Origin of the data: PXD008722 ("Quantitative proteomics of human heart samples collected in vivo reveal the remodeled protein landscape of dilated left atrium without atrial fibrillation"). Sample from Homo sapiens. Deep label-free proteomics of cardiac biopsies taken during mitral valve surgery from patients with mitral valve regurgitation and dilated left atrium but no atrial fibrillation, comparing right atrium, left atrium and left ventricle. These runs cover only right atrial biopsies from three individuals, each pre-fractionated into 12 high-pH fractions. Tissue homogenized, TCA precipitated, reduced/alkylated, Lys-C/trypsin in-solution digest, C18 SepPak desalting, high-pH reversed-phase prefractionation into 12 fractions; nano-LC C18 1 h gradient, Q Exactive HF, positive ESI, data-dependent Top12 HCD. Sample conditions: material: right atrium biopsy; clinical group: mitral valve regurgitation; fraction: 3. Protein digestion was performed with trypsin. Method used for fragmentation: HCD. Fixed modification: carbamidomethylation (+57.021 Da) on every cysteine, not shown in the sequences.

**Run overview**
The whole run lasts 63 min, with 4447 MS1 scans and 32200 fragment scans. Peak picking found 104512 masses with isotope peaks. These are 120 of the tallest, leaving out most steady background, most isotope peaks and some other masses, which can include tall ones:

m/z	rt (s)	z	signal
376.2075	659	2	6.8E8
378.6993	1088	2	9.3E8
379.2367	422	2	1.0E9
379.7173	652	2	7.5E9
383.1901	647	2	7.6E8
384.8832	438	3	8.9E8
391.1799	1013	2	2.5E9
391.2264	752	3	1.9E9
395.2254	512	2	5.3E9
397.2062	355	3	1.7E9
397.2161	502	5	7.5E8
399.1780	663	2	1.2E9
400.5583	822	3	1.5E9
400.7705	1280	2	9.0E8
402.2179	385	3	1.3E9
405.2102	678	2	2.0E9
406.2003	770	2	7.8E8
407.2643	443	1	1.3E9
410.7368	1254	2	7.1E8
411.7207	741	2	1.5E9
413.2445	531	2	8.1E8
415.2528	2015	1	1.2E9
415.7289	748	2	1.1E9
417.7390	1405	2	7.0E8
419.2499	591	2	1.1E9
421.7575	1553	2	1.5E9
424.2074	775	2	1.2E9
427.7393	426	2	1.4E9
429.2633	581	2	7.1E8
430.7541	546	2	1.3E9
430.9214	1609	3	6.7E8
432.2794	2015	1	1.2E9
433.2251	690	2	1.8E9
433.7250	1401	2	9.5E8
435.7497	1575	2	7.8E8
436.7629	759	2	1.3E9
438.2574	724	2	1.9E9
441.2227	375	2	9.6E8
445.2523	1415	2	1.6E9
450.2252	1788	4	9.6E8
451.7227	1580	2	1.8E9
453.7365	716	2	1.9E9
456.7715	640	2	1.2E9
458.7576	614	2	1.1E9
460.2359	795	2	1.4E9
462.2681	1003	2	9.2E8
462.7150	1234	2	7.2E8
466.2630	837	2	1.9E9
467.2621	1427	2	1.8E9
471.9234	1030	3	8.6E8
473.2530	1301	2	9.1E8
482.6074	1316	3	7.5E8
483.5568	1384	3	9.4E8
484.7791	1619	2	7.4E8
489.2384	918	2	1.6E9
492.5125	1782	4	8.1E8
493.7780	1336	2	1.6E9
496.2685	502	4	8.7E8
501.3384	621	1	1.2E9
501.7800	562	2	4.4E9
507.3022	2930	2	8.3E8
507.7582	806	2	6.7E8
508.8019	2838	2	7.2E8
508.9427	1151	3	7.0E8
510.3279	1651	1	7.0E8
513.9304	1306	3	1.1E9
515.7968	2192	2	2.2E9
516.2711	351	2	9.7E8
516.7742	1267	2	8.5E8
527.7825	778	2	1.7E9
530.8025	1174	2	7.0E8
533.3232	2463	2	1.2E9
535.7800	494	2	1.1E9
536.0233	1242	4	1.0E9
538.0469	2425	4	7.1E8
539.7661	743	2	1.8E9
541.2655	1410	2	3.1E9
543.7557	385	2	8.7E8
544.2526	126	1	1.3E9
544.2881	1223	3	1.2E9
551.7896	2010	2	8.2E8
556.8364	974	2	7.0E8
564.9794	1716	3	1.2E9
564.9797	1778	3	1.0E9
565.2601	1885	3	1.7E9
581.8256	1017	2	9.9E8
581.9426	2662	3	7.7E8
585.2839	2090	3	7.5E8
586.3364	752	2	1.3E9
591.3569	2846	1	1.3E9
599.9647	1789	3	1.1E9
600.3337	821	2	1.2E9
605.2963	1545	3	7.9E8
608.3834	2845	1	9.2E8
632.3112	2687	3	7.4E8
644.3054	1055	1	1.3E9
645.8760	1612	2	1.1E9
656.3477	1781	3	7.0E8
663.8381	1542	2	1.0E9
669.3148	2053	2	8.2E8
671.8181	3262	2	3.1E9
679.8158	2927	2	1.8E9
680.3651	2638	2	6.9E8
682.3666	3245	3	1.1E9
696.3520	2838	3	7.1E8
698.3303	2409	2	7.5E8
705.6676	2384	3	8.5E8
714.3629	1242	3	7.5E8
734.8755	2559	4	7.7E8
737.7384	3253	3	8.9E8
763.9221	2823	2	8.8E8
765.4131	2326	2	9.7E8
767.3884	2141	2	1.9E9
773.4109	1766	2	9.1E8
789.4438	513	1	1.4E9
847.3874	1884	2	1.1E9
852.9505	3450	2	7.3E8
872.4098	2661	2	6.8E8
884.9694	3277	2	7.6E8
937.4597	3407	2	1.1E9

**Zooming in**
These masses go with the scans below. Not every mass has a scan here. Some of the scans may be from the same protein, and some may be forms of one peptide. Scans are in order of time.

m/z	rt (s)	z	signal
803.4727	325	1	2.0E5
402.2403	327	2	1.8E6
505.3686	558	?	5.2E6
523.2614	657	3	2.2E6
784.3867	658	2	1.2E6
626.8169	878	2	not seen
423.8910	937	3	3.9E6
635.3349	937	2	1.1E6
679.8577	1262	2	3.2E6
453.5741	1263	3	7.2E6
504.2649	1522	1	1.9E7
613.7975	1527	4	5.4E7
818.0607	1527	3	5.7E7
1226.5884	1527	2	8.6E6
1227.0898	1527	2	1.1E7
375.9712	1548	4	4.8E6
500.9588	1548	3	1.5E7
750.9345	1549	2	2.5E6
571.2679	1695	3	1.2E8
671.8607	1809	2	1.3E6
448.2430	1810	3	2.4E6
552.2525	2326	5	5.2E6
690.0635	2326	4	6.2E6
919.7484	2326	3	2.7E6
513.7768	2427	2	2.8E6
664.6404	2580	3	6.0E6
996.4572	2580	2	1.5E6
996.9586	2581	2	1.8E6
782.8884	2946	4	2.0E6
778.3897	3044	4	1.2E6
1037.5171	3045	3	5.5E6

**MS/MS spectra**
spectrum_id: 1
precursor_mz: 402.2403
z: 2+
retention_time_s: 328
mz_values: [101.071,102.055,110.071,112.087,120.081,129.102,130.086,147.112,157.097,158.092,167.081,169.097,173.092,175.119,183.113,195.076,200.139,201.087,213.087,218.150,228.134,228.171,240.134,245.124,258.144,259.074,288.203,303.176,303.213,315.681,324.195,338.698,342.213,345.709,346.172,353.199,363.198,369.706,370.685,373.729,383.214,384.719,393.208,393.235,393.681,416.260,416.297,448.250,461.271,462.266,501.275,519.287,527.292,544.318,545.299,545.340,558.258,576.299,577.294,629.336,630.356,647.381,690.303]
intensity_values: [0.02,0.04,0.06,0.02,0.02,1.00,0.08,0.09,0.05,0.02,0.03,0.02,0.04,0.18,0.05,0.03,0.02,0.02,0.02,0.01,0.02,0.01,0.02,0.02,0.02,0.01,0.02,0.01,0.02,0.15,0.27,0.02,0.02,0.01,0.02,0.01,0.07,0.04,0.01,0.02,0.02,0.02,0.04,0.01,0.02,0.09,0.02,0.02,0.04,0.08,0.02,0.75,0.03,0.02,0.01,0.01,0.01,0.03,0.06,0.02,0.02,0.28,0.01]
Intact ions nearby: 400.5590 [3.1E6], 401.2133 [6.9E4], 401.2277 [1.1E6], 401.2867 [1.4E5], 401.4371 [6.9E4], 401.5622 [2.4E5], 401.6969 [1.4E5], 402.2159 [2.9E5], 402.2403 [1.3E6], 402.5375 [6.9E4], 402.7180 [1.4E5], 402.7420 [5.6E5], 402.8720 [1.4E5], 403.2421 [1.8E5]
Labelled peaks: 175.119 y(1), 363.198 y(3), 462.266 y(4), 519.287 y(5), 647.381 y(6), 324.195 y(6)++, 373.729 y(7)++, 157.097 b(2), 342.213 b(4), 158.092 y(1)-NH3, 245.124 y(2)-NH3, 346.172 y(3)-NH3, 501.275 y(5)-H2O, 630.356 y(6)-NH3, 315.681 y(6)-NH3++, 129.102 a(2), 393.235 p-H2O++, 228.171 internal VK, 240.134 internal GVT-H2O, 258.144 internal GVT, 112.087 Imm-R-NH3
Best match: GVKGVTSR - 99%
From: Ribosomal protein uL3-like (RPL3L, Q92901)

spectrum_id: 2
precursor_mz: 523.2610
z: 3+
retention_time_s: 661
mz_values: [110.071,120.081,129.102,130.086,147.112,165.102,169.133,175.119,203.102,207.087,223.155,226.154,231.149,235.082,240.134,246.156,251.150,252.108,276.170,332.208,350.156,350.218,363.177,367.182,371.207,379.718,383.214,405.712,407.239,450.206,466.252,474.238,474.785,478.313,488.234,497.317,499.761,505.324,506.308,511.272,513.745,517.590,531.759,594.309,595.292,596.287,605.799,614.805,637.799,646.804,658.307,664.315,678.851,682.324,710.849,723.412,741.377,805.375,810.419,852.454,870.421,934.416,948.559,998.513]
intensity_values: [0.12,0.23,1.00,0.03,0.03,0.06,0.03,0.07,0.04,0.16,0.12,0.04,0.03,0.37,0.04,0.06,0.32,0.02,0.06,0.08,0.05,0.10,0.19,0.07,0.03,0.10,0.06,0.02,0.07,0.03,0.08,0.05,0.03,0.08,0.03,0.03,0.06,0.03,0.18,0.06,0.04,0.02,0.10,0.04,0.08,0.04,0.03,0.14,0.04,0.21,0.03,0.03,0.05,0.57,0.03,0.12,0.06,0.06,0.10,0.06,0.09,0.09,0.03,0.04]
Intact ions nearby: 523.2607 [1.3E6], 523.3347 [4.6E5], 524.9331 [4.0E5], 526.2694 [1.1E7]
Labelled peaks: 175.119 y(1), 246.156 y(2), 383.214 y(3), 511.272 y(4), 658.307 y(5), 805.375 y(6), 934.416 y(7), 531.759 y(8)++, 596.287 y(9)++, 646.804 y(10)++, 710.849 y(11)++, 474.238 y(11)+++, 276.170 b(2), 594.309 y(5)-CH4SO, 741.377 y(6)-CH4SO, 870.421 y(7)-CH4SO, 998.513 y(8)-CH4SO, 499.761 y(8)-CH4SO++, 614.805 y(10)-CH4SO++, 637.799 y(10)-H2O++, 678.851 y(11)-CH4SO++, 110.071 Imm-H, 120.081 Imm-F
Best match: FKTEKEFM(+15.99)QHAR - 99%
From: Large ribosomal subunit protein mL45 (MRPL45, Q9BRJ2)

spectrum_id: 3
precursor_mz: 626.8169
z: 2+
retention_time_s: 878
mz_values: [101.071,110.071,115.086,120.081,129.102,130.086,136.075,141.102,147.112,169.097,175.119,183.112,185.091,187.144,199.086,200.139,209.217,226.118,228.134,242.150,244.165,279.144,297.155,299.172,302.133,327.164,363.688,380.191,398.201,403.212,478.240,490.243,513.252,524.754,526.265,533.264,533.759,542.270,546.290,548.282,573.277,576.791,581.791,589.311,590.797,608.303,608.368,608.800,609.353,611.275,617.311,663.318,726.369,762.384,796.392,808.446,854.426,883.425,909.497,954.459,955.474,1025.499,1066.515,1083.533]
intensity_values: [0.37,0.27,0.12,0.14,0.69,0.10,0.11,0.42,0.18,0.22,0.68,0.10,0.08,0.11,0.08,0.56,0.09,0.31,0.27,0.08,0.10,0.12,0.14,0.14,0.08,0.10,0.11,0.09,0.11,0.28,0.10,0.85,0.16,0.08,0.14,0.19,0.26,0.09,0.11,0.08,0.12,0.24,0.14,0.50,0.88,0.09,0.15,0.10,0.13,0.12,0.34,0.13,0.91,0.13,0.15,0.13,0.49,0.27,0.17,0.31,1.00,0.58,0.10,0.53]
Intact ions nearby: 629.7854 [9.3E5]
Labelled peaks: 175.119 y(1), 611.275 y(5), 796.392 y(7), 883.425 y(8), 954.459 y(9), 1025.499 y(10), 513.252 y(10)++, 228.134 b(2), 299.172 b(3), 200.139 a(2), 120.081 Imm-F
Best match: NIAASGKFSSDR - 99%
From: Glycogen phosphorylase, liver form (PYGL, P06737)

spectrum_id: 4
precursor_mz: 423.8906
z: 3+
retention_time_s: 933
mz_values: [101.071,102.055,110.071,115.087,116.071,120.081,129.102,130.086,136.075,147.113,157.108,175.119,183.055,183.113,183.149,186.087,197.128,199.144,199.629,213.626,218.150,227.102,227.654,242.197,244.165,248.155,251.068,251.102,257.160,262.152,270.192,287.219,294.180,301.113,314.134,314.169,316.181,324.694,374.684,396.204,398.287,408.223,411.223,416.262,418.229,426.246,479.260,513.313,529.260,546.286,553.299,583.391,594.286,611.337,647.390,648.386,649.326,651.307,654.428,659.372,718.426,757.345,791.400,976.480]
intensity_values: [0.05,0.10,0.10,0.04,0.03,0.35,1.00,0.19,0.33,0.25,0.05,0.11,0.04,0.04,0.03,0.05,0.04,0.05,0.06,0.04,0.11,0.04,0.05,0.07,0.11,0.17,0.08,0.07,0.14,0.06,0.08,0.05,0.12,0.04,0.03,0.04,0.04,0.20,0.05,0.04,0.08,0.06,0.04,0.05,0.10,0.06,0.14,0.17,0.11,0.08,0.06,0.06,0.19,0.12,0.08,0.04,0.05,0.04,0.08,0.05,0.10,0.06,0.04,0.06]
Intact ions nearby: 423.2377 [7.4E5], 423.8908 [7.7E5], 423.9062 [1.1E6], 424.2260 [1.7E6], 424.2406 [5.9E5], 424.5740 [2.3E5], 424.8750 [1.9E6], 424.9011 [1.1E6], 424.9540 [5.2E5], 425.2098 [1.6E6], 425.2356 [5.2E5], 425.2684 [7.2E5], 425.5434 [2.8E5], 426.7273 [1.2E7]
Labelled peaks: 147.113 y(1), 294.180 y(2), 408.223 y(3), 479.260 y(4), 594.286 y(5), 757.345 y(6), 270.192 b(2), 398.287 b(3), 513.313 b(4), 257.160 b(4)++, 791.400 b(6), 396.204 b(6)++, 976.480 b(8), 129.102 y(1)-H2O, 130.086 y(1)-NH3, 248.155 b(4)-H2O++, 242.197 a(2), 301.113 internal DAN, 120.081 Imm-F, 136.075 Imm-Y
Best match: RIKDYDANFK - 99%
From: Large ribosomal subunit protein mL45 (MRPL45, Q9BRJ2)

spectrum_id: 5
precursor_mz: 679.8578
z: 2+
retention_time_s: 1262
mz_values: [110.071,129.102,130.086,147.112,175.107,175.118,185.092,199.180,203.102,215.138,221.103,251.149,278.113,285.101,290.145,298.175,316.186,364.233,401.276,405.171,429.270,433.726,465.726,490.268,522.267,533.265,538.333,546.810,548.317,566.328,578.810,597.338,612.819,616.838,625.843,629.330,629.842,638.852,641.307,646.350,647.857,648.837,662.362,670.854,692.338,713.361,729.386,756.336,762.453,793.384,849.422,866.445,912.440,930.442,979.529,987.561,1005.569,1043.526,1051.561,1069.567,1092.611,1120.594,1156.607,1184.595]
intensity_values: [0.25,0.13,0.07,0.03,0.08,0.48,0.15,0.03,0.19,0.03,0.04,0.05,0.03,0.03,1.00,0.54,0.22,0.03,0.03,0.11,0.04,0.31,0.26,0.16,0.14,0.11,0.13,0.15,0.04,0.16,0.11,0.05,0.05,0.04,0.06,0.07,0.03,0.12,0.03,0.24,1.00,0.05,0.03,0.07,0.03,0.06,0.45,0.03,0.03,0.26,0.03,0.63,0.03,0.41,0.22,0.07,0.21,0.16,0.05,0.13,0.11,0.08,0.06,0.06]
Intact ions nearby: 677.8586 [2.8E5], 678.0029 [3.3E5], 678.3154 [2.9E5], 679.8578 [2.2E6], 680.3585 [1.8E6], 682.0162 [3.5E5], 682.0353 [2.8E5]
Labelled peaks: 175.118 y(1), 290.145 y(2), 405.171 y(3), 533.265 y(4), 646.350 y(5), 793.384 y(6), 930.442 y(7), 465.726 y(7)++, 1043.526 y(8), 522.267 y(8)++, 1156.607 y(9), 578.810 y(9)++, 629.330 y(10)++, 203.102 b(2), 316.186 b(3), 429.270 b(4), 566.328 b(5), 713.361 b(6), 1069.567 b(9), 1184.595 b(10), 729.386 y(6)-CH4SO, 866.445 y(7)-CH4SO, 912.440 y(7)-H2O, 433.726 y(7)-CH4SO++, 979.529 y(8)-CH4SO, 490.268 y(8)-CH4SO++, 1092.611 y(9)-CH4SO, 546.810 y(9)-CH4SO++, 597.338 y(10)-CH4SO++, 185.092 b(2)-H2O, 298.175 b(3)-H2O, 548.317 b(5)-H2O, 762.453 b(7)-CH4SO, 1005.569 b(9)-CH4SO, 1051.561 b(9)-H2O, 1120.594 b(10)-CH4SO, 175.107 a(2), 401.276 a(4), 538.333 a(5), 647.857 p-CH4SO++, 670.854 p-H2O++, 215.138 internal TL, 251.149 internal LH, 285.101 internal HM(+15.99), 364.233 internal LLH, 110.071 Imm-H
Best match: TTLLHM(+15.99)LKDDR - 99%
From: Small COPII coat GTPase SAR1A (SAR1A, Q9NR31) (or a close relative)

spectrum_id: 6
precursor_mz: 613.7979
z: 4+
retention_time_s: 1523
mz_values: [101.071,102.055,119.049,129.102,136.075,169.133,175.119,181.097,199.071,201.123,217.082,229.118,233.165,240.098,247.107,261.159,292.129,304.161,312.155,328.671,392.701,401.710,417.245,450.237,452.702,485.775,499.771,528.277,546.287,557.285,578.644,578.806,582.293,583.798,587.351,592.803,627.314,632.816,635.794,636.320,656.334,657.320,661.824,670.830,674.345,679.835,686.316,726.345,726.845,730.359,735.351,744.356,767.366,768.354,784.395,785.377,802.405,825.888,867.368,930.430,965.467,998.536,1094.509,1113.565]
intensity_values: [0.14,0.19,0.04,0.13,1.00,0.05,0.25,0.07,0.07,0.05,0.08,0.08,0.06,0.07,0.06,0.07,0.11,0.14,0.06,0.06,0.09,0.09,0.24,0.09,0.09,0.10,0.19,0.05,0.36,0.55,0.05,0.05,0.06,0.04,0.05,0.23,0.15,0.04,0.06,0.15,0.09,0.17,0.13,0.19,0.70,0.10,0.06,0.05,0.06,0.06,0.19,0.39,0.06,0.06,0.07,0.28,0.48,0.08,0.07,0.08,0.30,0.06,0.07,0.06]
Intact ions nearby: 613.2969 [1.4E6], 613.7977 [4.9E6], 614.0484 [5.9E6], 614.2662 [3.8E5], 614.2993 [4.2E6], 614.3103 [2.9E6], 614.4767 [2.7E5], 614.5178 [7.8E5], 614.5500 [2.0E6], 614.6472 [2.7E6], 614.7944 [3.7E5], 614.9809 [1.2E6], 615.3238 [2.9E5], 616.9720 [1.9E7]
Labelled peaks: 175.119 y(1), 304.161 y(2), 417.245 y(3), 546.287 y(4), 674.345 y(5), 965.467 y(7), 1094.509 y(8), 401.710 b(8)++, 450.237 b(9)++, 998.536 b(10), 499.771 b(10)++, 1113.565 b(11), 557.285 b(11)++, 592.803 b(12)++, 636.320 b(13)++, 679.835 b(14)++, 744.356 b(15)++, 825.888 b(16)++, 528.277 y(4)-H2O, 656.334 y(5)-H2O, 657.320 y(5)-NH3, 328.671 y(5)-H2O++, 768.354 y(13)-H2O++, 583.798 b(12)-H2O++, 627.314 b(13)-H2O++, 670.830 b(14)-H2O++, 735.351 b(15)-H2O++, 199.071 internal SE-H2O, 217.082 internal SE, 292.129 internal YQ, 312.155 internal PVD, 101.071 Imm-Q, 102.055 Imm-E, 136.075 Imm-Y
Best match: SKRQTSGGPVDASSEYQQELER - 99%
From: ATP synthase peripheral stalk subunit F6, mitochondrial (ATP5PF, P18859)

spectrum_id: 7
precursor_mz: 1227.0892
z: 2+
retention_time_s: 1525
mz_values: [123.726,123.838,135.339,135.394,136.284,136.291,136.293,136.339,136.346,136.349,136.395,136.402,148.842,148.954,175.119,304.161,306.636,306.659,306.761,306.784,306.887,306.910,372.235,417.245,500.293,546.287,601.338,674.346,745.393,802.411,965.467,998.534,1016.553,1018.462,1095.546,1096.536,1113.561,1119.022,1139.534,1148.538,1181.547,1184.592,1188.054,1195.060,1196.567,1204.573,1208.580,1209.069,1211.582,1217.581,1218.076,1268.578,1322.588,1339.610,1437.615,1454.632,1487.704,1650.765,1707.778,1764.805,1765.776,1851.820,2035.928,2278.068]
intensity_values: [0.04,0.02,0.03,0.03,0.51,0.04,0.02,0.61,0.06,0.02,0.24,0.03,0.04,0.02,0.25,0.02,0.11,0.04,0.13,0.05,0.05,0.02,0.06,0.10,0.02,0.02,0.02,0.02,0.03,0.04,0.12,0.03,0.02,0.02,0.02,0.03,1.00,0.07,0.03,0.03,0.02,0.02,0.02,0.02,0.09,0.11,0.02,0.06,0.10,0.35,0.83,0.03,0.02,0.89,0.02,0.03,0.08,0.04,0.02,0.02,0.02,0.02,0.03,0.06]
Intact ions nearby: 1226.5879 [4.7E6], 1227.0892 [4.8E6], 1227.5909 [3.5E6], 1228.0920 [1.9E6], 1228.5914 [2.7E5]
Labelled peaks: 175.119 y(1), 304.161 y(2), 417.245 y(3), 546.287 y(4), 674.346 y(5), 965.467 y(7), 1181.547 y(9), 1268.578 y(10), 1339.610 y(11), 1454.632 y(12), 1707.778 y(15), 1764.805 y(16), 1851.820 y(17), 1119.022 y(20)++, 372.235 b(3), 500.293 b(4), 601.338 b(5), 745.393 b(7), 802.411 b(8), 998.534 b(10), 1113.561 b(11), 1184.592 b(12), 1487.704 b(15), 1650.765 b(16), 2035.928 b(19), 1018.462 b(19)++, 2278.068 b(21), 1139.534 b(21)++, 1322.588 y(11)-NH3, 1437.615 y(12)-NH3, 1095.546 b(11)-H2O, 1096.536 b(11)-NH3, 1217.581 p-H2O++, 1218.076 p-NH3++
Best match: SKRQTSGGPVDASSEYQQELER at M+1 - 99%
From: ATP synthase peripheral stalk subunit F6, mitochondrial (ATP5PF, P18859)

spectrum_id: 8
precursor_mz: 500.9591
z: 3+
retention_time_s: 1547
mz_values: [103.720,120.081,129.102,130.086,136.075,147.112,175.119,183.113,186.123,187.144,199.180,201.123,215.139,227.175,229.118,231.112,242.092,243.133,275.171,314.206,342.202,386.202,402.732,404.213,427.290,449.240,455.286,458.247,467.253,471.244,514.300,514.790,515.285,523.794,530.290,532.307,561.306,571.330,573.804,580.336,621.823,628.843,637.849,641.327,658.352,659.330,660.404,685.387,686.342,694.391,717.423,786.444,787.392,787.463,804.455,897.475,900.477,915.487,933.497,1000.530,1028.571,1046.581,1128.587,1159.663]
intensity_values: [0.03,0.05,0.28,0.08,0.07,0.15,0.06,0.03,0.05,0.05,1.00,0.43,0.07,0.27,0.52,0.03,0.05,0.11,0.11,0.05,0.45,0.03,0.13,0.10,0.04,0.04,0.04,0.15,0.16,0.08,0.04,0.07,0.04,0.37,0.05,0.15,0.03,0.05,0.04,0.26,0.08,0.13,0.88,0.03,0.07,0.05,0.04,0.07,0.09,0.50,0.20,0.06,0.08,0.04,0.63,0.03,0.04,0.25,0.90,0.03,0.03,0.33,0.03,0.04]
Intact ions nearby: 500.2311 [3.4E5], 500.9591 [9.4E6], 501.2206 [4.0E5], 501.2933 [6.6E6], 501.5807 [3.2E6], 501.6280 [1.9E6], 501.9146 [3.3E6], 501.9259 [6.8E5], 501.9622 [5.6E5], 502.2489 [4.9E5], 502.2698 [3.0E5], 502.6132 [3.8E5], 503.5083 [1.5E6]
Labelled peaks: 147.112 y(1), 275.171 y(3), 404.213 y(4), 532.307 y(5), 660.404 y(6), 717.423 y(7), 804.455 y(8), 402.732 y(8)++, 933.497 y(9), 467.253 y(9)++, 1046.581 y(10), 523.794 y(10)++, 1159.663 y(11), 580.336 y(11)++, 637.849 y(12)++, 694.391 y(13)++, 227.175 b(2), 342.202 b(3), 455.286 b(4), 129.102 y(1)-H2O, 130.086 y(1)-NH3, 201.123 y(2)-NH3, 386.202 y(4)-H2O, 514.300 y(5)-H2O, 515.285 y(5)-NH3, 786.444 y(8)-H2O, 915.487 y(9)-H2O, 458.247 y(9)-H2O++, 1028.571 y(10)-H2O, 514.790 y(10)-H2O++, 571.330 y(11)-H2O++, 628.843 y(12)-H2O++, 685.387 y(13)-H2O++, 199.180 a(2), 314.206 a(3), 427.290 a(4), 186.123 internal GK, 215.139 internal IE-CO, 229.118 internal LD, 243.133 internal IE, 471.244 internal DLIE
Best match: ILDLIESGKKEGAK - 99%
From: Aldehyde dehydrogenase 1A1 (ALDH1A1, P00352)

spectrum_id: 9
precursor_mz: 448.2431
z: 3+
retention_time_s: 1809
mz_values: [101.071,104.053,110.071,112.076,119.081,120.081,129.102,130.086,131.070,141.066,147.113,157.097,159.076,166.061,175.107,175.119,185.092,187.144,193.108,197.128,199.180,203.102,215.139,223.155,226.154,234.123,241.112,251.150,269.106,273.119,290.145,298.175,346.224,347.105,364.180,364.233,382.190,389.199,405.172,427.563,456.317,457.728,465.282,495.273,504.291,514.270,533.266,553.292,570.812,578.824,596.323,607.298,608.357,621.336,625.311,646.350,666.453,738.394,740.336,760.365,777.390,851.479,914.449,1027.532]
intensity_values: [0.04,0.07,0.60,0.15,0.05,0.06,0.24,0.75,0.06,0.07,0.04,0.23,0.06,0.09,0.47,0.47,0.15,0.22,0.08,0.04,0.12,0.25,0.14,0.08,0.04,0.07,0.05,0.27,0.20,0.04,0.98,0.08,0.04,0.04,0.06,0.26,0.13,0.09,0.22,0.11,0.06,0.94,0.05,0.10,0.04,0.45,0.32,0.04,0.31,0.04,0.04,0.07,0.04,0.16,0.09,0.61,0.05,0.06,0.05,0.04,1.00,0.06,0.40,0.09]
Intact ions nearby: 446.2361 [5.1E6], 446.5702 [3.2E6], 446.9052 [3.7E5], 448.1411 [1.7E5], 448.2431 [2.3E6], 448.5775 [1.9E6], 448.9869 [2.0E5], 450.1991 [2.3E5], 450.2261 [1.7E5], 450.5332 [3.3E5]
Against scan 5, the neutral mass is about 15.99 Da lighter. Shared peaks include scan 5's b(2), y(1), y(2), y(3), y(4) and y(5). Moved by the same mass, divided by the ion's charge: scan 5's y(6) to 777.390, y(7) to 914.449, y(7)++ to 457.728, y(8) to 1027.532, y(8)++ to 514.270.
Labelled peaks: 175.119 y(1), 290.145 y(2), 405.172 y(3), 533.266 y(4), 646.350 y(5), 777.390 y(6), 389.199 y(6)++, 914.449 y(7), 457.728 y(7)++, 1027.532 y(8), 514.270 y(8)++, 570.812 y(9)++, 621.336 y(10)++, 203.102 b(2), 273.119 y(2)-NH3, 760.365 y(6)-NH3, 185.092 b(2)-H2O, 298.175 b(3)-H2O, 175.107 a(2), 187.144 internal TL-CO, 197.128 internal TL-H2O, 215.139 internal TL, 223.155 internal LH-CO, 241.112 internal HM-CO, 251.150 internal LH, 269.106 internal HM, 364.233 internal LLH, 382.190 internal LHM, 465.282 internal TLLH, 495.273 internal LLHM, 104.053 Imm-M, 110.071 Imm-H
Best match: TTLLHMLKDDR - 99%
From: Small COPII coat GTPase SAR1A (SAR1A, Q9NR31) (or a close relative)

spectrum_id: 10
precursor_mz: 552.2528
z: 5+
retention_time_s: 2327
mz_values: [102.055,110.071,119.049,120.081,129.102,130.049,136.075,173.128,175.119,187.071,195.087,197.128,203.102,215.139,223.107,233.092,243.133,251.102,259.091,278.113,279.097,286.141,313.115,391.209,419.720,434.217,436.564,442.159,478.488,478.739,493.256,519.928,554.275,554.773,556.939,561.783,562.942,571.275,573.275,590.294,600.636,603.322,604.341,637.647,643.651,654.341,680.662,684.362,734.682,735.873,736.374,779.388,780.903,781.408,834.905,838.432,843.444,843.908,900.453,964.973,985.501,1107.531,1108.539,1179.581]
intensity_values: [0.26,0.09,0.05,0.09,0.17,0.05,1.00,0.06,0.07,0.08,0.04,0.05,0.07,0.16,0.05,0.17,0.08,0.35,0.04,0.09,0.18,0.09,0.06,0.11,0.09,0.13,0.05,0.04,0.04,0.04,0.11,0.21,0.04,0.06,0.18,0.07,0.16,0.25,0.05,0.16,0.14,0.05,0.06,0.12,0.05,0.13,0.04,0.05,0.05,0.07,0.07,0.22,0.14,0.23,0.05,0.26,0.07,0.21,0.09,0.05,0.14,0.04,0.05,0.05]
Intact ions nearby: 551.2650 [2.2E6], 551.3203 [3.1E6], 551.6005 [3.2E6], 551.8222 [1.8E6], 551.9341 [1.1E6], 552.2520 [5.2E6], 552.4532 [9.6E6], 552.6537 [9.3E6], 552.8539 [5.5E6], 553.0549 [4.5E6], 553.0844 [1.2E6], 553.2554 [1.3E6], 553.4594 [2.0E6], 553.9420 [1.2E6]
Labelled peaks: 175.119 y(1), 434.217 y(3), 571.275 y(4), 286.141 y(4)++, 684.362 y(5), 781.408 y(6), 391.209 y(6)++, 838.432 y(7), 419.720 y(7)++, 985.501 y(8), 493.256 y(8)++, 561.783 y(9)++, 1179.581 y(10), 590.294 y(10)++, 654.341 y(11)++, 436.564 y(11)+++, 735.873 y(12)++, 779.388 y(13)++, 519.928 y(13)+++, 843.908 y(14)++, 562.942 y(14)+++, 900.453 y(15)++, 600.636 y(15)+++, 964.973 y(16)++, 643.651 y(16)+++, 734.682 y(19)+++, 279.097 b(2), 442.159 b(3), 834.905 y(14)-H2O++, 251.102 a(2), 187.071 internal GE, 195.087 internal GH, 215.139 internal EL-CO, 243.133 internal EL, 259.091 internal EE, 278.113 internal YN, 102.055 Imm-E, 110.071 Imm-H, 120.081 Imm-F, 136.075 Imm-Y, 736.374 y(12)++ isotope
Best match: YDYNSGEELESYKGHFGPIHCVR - 99%
From: Serine-threonine kinase receptor-associated protein (STRAP, Q9Y3F4)

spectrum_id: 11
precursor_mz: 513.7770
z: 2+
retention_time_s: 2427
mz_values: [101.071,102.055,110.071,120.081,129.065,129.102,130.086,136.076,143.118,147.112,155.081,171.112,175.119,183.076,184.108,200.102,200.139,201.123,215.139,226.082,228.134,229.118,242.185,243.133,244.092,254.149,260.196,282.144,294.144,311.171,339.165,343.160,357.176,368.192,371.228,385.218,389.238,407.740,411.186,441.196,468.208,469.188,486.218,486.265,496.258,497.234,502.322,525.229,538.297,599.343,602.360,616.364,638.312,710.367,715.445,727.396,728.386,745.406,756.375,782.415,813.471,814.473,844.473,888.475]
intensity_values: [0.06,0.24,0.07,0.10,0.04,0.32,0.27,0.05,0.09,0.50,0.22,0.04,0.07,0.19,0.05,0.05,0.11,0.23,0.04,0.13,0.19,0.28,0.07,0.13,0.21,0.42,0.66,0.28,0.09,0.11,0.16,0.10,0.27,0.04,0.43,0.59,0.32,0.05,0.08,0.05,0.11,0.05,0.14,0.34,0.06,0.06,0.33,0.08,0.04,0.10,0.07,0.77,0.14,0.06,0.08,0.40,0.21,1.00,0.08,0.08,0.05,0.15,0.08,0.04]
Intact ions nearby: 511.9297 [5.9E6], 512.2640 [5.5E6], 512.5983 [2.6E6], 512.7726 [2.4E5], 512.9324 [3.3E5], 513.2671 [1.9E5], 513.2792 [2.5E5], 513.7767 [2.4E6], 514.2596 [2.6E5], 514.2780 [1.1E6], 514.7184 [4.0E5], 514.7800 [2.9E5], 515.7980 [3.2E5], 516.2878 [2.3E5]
Labelled peaks: 147.112 y(1), 260.196 y(2), 389.238 y(3), 502.322 y(4), 616.364 y(5), 745.406 y(6), 844.473 y(7), 183.076 b(2), 282.144 b(3), 411.186 b(4), 525.229 b(5), 638.312 b(6), 129.102 y(1)-H2O, 130.086 y(1)-NH3, 242.185 y(2)-H2O, 371.228 y(3)-H2O, 599.343 y(5)-NH3, 727.396 y(6)-H2O, 728.386 y(6)-NH3, 155.081 a(2), 254.149 a(3), 497.234 a(5), 143.118 internal AV-CO, 171.112 internal AV, 200.139 internal NI-CO, 201.123 internal VE-CO, 215.139 internal IE-CO, 226.082 internal EN-H2O, 228.134 internal NI, 229.118 internal VE, 243.133 internal IE, 244.092 internal EN, 339.165 internal ENI-H2O, 343.160 internal VEN, 357.176 internal ENI, 486.218 internal ENIE, 101.071 Imm-Q, 102.055 Imm-E
Best match: (-17.03)-QAVENIELK - 99%
From: Ribosomal protein uL3-like (RPL3L, Q92901)

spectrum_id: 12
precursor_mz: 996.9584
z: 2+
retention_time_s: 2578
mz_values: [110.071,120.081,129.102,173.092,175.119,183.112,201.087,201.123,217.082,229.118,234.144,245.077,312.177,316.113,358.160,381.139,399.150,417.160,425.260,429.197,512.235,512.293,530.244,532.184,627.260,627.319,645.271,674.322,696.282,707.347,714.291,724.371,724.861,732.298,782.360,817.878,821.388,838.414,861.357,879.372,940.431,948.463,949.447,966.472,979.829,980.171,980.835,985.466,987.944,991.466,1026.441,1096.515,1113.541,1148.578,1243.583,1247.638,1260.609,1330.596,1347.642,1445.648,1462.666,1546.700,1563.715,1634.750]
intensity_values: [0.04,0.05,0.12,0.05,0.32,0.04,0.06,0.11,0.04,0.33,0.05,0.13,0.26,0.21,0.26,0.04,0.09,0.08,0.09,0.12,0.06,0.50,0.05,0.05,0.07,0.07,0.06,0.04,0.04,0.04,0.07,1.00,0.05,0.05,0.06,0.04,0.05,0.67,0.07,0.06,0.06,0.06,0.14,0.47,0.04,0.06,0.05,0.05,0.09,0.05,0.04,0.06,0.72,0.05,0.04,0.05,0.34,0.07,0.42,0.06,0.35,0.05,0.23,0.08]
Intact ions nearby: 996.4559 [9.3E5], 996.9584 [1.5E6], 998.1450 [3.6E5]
Labelled peaks: 175.119 y(1), 312.177 y(2), 425.260 y(3), 512.293 y(4), 627.319 y(5), 724.371 y(6), 838.414 y(7), 966.472 y(8), 1113.541 y(9), 1260.609 y(10), 1347.642 y(11), 674.322 y(11)++, 1462.666 y(12), 1563.715 y(13), 782.360 y(13)++, 1634.750 y(14), 817.878 y(14)++, 229.118 b(2), 358.160 b(3), 429.197 b(4), 530.244 b(5), 645.271 b(6), 732.298 b(7), 879.372 b(8), 1026.441 b(9), 707.347 y(6)-NH3, 821.388 y(7)-NH3, 948.463 y(8)-H2O, 949.447 y(8)-NH3, 1096.515 y(9)-NH3, 1243.583 y(10)-NH3, 1445.648 y(12)-NH3, 1546.700 y(13)-NH3, 512.235 b(5)-H2O, 627.260 b(6)-H2O, 714.291 b(7)-H2O, 861.357 b(8)-H2O, 201.123 a(2), 987.944 p-NH3++, 173.092 internal AT, 201.087 internal EA, 217.082 internal TD, 245.077 internal DE, 316.113 internal DEA, 417.160 internal DEAT, 110.071 Imm-H, 120.081 Imm-F
Best match: LDEATDSFFQNPDSLHR at M+1 - 99%
From: DCN1-like protein 2 (DCUN1D2, Q6PH85)

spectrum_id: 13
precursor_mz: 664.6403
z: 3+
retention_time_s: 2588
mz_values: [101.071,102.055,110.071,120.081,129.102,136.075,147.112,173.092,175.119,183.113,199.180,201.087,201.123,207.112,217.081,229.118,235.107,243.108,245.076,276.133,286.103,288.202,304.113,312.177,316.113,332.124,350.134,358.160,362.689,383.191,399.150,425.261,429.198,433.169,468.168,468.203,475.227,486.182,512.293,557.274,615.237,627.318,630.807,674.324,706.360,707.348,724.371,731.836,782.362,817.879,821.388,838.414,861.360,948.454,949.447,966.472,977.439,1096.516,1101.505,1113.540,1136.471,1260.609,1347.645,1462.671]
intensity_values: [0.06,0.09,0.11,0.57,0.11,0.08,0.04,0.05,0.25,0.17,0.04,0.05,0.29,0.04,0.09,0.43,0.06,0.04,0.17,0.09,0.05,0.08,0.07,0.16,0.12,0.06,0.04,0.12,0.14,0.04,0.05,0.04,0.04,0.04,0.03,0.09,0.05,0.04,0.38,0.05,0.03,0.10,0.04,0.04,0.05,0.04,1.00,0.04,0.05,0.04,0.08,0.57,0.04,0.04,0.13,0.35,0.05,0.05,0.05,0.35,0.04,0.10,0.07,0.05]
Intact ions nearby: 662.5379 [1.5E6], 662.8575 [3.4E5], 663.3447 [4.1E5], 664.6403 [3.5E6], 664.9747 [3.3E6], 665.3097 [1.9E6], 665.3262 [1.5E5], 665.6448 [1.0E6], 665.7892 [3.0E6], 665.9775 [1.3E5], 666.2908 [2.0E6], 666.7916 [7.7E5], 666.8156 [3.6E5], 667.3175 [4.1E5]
Labelled peaks: 175.119 y(1), 312.177 y(2), 425.261 y(3), 512.293 y(4), 627.318 y(5), 724.371 y(6), 362.689 y(6)++, 838.414 y(7), 966.472 y(8), 1113.540 y(9), 557.274 y(9)++, 1260.609 y(10), 630.807 y(10)++, 1347.645 y(11), 674.324 y(11)++, 1462.671 y(12), 731.836 y(12)++, 782.362 y(13)++, 817.879 y(14)++, 229.118 b(2), 358.160 b(3), 429.198 b(4), 706.360 y(6)-H2O, 707.348 y(6)-NH3, 821.388 y(7)-NH3, 948.454 y(8)-H2O, 949.447 y(8)-NH3, 475.227 y(8)-NH3++, 1096.516 y(9)-NH3, 861.360 b(8)-H2O, 201.123 a(2), 173.092 internal AT, 201.087 internal EA, 207.112 internal SF-CO, 217.081 internal TD, 235.107 internal SF, 243.108 internal QN, 245.076 internal DE, 276.133 internal FQ, 286.103 internal TDS-H2O, 304.113 internal TDS, 316.113 internal DEA, 332.124 internal DSF-H2O, 350.134 internal DSF, 101.071 Imm-Q, 102.055 Imm-E, 110.071 Imm-H, 120.081 Imm-F
Best match: LDEATDSFFQNPDSLHR - 99%
From: DCN1-like protein 2 (DCUN1D2, Q6PH85)

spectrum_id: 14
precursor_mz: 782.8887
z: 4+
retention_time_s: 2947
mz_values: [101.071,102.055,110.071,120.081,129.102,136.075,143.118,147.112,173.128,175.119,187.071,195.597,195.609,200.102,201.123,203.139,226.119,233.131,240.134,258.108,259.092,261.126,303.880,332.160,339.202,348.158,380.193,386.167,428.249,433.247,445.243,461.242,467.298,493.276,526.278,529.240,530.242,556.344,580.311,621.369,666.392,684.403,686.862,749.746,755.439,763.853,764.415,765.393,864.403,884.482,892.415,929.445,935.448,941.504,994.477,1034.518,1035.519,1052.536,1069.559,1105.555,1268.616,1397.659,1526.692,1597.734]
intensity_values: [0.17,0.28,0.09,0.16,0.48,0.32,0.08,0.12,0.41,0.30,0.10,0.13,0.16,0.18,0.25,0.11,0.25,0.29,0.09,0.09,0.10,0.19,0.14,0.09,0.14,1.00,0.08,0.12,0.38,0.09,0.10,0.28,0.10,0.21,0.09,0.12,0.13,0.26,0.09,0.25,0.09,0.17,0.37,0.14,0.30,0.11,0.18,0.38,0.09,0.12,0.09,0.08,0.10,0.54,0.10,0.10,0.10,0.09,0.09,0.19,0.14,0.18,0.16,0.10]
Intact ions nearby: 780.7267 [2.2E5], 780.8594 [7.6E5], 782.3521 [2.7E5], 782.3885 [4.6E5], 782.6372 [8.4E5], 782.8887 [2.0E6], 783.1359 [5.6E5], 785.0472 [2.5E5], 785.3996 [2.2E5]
Labelled peaks: 203.139 y(2), 428.249 y(4), 556.344 y(5), 684.403 y(6), 755.439 y(7), 884.482 y(8), 941.504 y(9), 1069.559 y(10), 201.123 b(2), 348.158 b(3), 461.242 b(4), 929.445 b(16)++, 1052.536 y(10)-NH3, 526.278 y(10)-H2O++, 173.128 a(2), 433.247 a(4), 258.108 internal GEA, 339.202 internal PQL, 380.193 internal PGPQ, 386.167 internal EAQG, 467.298 internal PQLK, 493.276 internal PGPQL, 621.369 internal PGPQLK, 101.071 Imm-Q, 102.055 Imm-E, 136.075 Imm-Y
Best match: TVM(+15.99)IPGPQLKPEEEYEEAQGEAQKPQLA at M+2 - 85%
From: Large ribosomal subunit protein mL45 (MRPL45, Q9BRJ2)

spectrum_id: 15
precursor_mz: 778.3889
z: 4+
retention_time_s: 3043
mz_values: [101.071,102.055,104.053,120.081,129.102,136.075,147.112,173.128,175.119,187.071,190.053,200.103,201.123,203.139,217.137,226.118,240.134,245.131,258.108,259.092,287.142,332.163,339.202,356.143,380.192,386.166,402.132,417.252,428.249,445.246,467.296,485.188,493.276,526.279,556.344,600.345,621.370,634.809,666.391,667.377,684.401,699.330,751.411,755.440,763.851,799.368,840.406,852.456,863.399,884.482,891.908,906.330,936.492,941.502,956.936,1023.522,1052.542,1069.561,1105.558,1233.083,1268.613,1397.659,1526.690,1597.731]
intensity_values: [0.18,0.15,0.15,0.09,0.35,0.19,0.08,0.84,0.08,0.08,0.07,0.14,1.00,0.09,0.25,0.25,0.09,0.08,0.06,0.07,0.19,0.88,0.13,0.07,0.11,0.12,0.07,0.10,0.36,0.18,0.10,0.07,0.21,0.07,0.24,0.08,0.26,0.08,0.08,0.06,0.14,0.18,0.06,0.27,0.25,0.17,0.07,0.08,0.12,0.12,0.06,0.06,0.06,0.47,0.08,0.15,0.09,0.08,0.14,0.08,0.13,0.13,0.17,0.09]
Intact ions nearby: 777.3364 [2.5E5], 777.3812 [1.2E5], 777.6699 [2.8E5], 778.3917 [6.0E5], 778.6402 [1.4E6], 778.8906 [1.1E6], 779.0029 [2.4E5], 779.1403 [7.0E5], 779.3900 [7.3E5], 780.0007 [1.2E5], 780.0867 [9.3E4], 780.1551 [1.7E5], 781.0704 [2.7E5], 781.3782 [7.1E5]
Labelled peaks: 203.139 y(2), 428.249 y(4), 556.344 y(5), 684.401 y(6), 755.440 y(7), 884.482 y(8), 941.502 y(9), 1069.561 y(10), 201.123 b(2), 332.163 b(3), 445.246 b(4), 667.377 y(6)-NH3, 1052.542 y(10)-NH3, 526.279 y(10)-H2O++, 173.128 a(2), 417.252 a(4), 187.071 internal GE, 200.103 internal AQ, 217.137 internal MI-CO, 226.118 internal PQ, 245.131 internal MI, 258.108 internal GEA, 259.092 internal EE, 339.202 internal PQL, 356.143 internal PEE, 380.192 internal PGPQ, 386.166 internal EAQG, 467.296 internal PQLK, 485.188 internal PEEE, 493.276 internal PGPQL, 621.370 internal PGPQLK, 101.071 Imm-Q, 102.055 Imm-E, 104.053 Imm-M, 136.075 Imm-Y
Best match: TVMIPGPQLKPEEEYEEAQGEAQKPQLA - 90%
From: Large ribosomal subunit protein mL45 (MRPL45, Q9BRJ2)

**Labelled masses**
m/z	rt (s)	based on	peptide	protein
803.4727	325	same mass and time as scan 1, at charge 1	GVKGVTSR	RPL3L
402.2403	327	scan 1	GVKGVTSR	RPL3L
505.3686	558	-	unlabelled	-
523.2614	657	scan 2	FKTEKEFM(+15.99)QHAR	MRPL45
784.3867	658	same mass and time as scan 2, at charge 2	FKTEKEFM(+15.99)QHAR	MRPL45
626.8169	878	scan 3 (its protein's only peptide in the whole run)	NIAASGKFSSDR	PYGL (rests on one peptide)
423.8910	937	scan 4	RIKDYDANFK	MRPL45
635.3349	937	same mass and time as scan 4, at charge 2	RIKDYDANFK	MRPL45
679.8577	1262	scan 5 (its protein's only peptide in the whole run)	TTLLHM(+15.99)LKDDR	SAR1A (or a close relative) (rests on one peptide)
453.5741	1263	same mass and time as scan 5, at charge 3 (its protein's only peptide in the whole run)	TTLLHM(+15.99)LKDDR	SAR1A (or a close relative) (rests on one peptide)
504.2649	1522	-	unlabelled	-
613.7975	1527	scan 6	SKRQTSGGPVDASSEYQQELER	ATP5PF
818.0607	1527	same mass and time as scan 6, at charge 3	SKRQTSGGPVDASSEYQQELER	ATP5PF
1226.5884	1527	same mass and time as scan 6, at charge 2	SKRQTSGGPVDASSEYQQELER	ATP5PF
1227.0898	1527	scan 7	SKRQTSGGPVDASSEYQQELER at M+1	ATP5PF
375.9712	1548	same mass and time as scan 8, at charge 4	ILDLIESGKKEGAK	ALDH1A1
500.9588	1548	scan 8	ILDLIESGKKEGAK	ALDH1A1
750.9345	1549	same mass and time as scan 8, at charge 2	ILDLIESGKKEGAK	ALDH1A1
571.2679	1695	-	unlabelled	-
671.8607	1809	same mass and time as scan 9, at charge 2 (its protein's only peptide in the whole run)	TTLLHMLKDDR	SAR1A (or a close relative) (rests on one peptide)
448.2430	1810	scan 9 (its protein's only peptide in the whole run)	TTLLHMLKDDR	SAR1A (or a close relative) (rests on one peptide)
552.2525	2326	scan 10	YDYNSGEELESYKGHFGPIHCVR	STRAP
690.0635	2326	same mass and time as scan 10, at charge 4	YDYNSGEELESYKGHFGPIHCVR	STRAP
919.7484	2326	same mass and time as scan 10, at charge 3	YDYNSGEELESYKGHFGPIHCVR	STRAP
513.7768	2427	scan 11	(-17.03)-QAVENIELK	RPL3L
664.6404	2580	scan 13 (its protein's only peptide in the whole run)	LDEATDSFFQNPDSLHR	DCUN1D2 (rests on one peptide)
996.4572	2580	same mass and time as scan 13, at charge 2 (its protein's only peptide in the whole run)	LDEATDSFFQNPDSLHR	DCUN1D2 (rests on one peptide)
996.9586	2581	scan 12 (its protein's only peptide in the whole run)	LDEATDSFFQNPDSLHR at M+1	DCUN1D2 (rests on one peptide)
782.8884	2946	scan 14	TVM(+15.99)IPGPQLKPEEEYEEAQGEAQKPQLA at M+2	MRPL45
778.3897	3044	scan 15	TVMIPGPQLKPEEEYEEAQGEAQKPQLA	MRPL45
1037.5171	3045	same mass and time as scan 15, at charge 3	TVMIPGPQLKPEEEYEEAQGEAQKPQLA	MRPL45

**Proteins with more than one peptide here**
- Scans 1 and 11: 2 peptides of Ribosomal protein uL3-like (RPL3L, Q92901). These scans cover residues 227-234 and 358-366 of its 407 residues.
- Scans 2, 4, 14 and 15: 3 peptides of Large ribosomal subunit protein mL45 (MRPL45, Q9BRJ2). These scans cover residues 50-61, 124-133 and 279-306 of its 306 residues.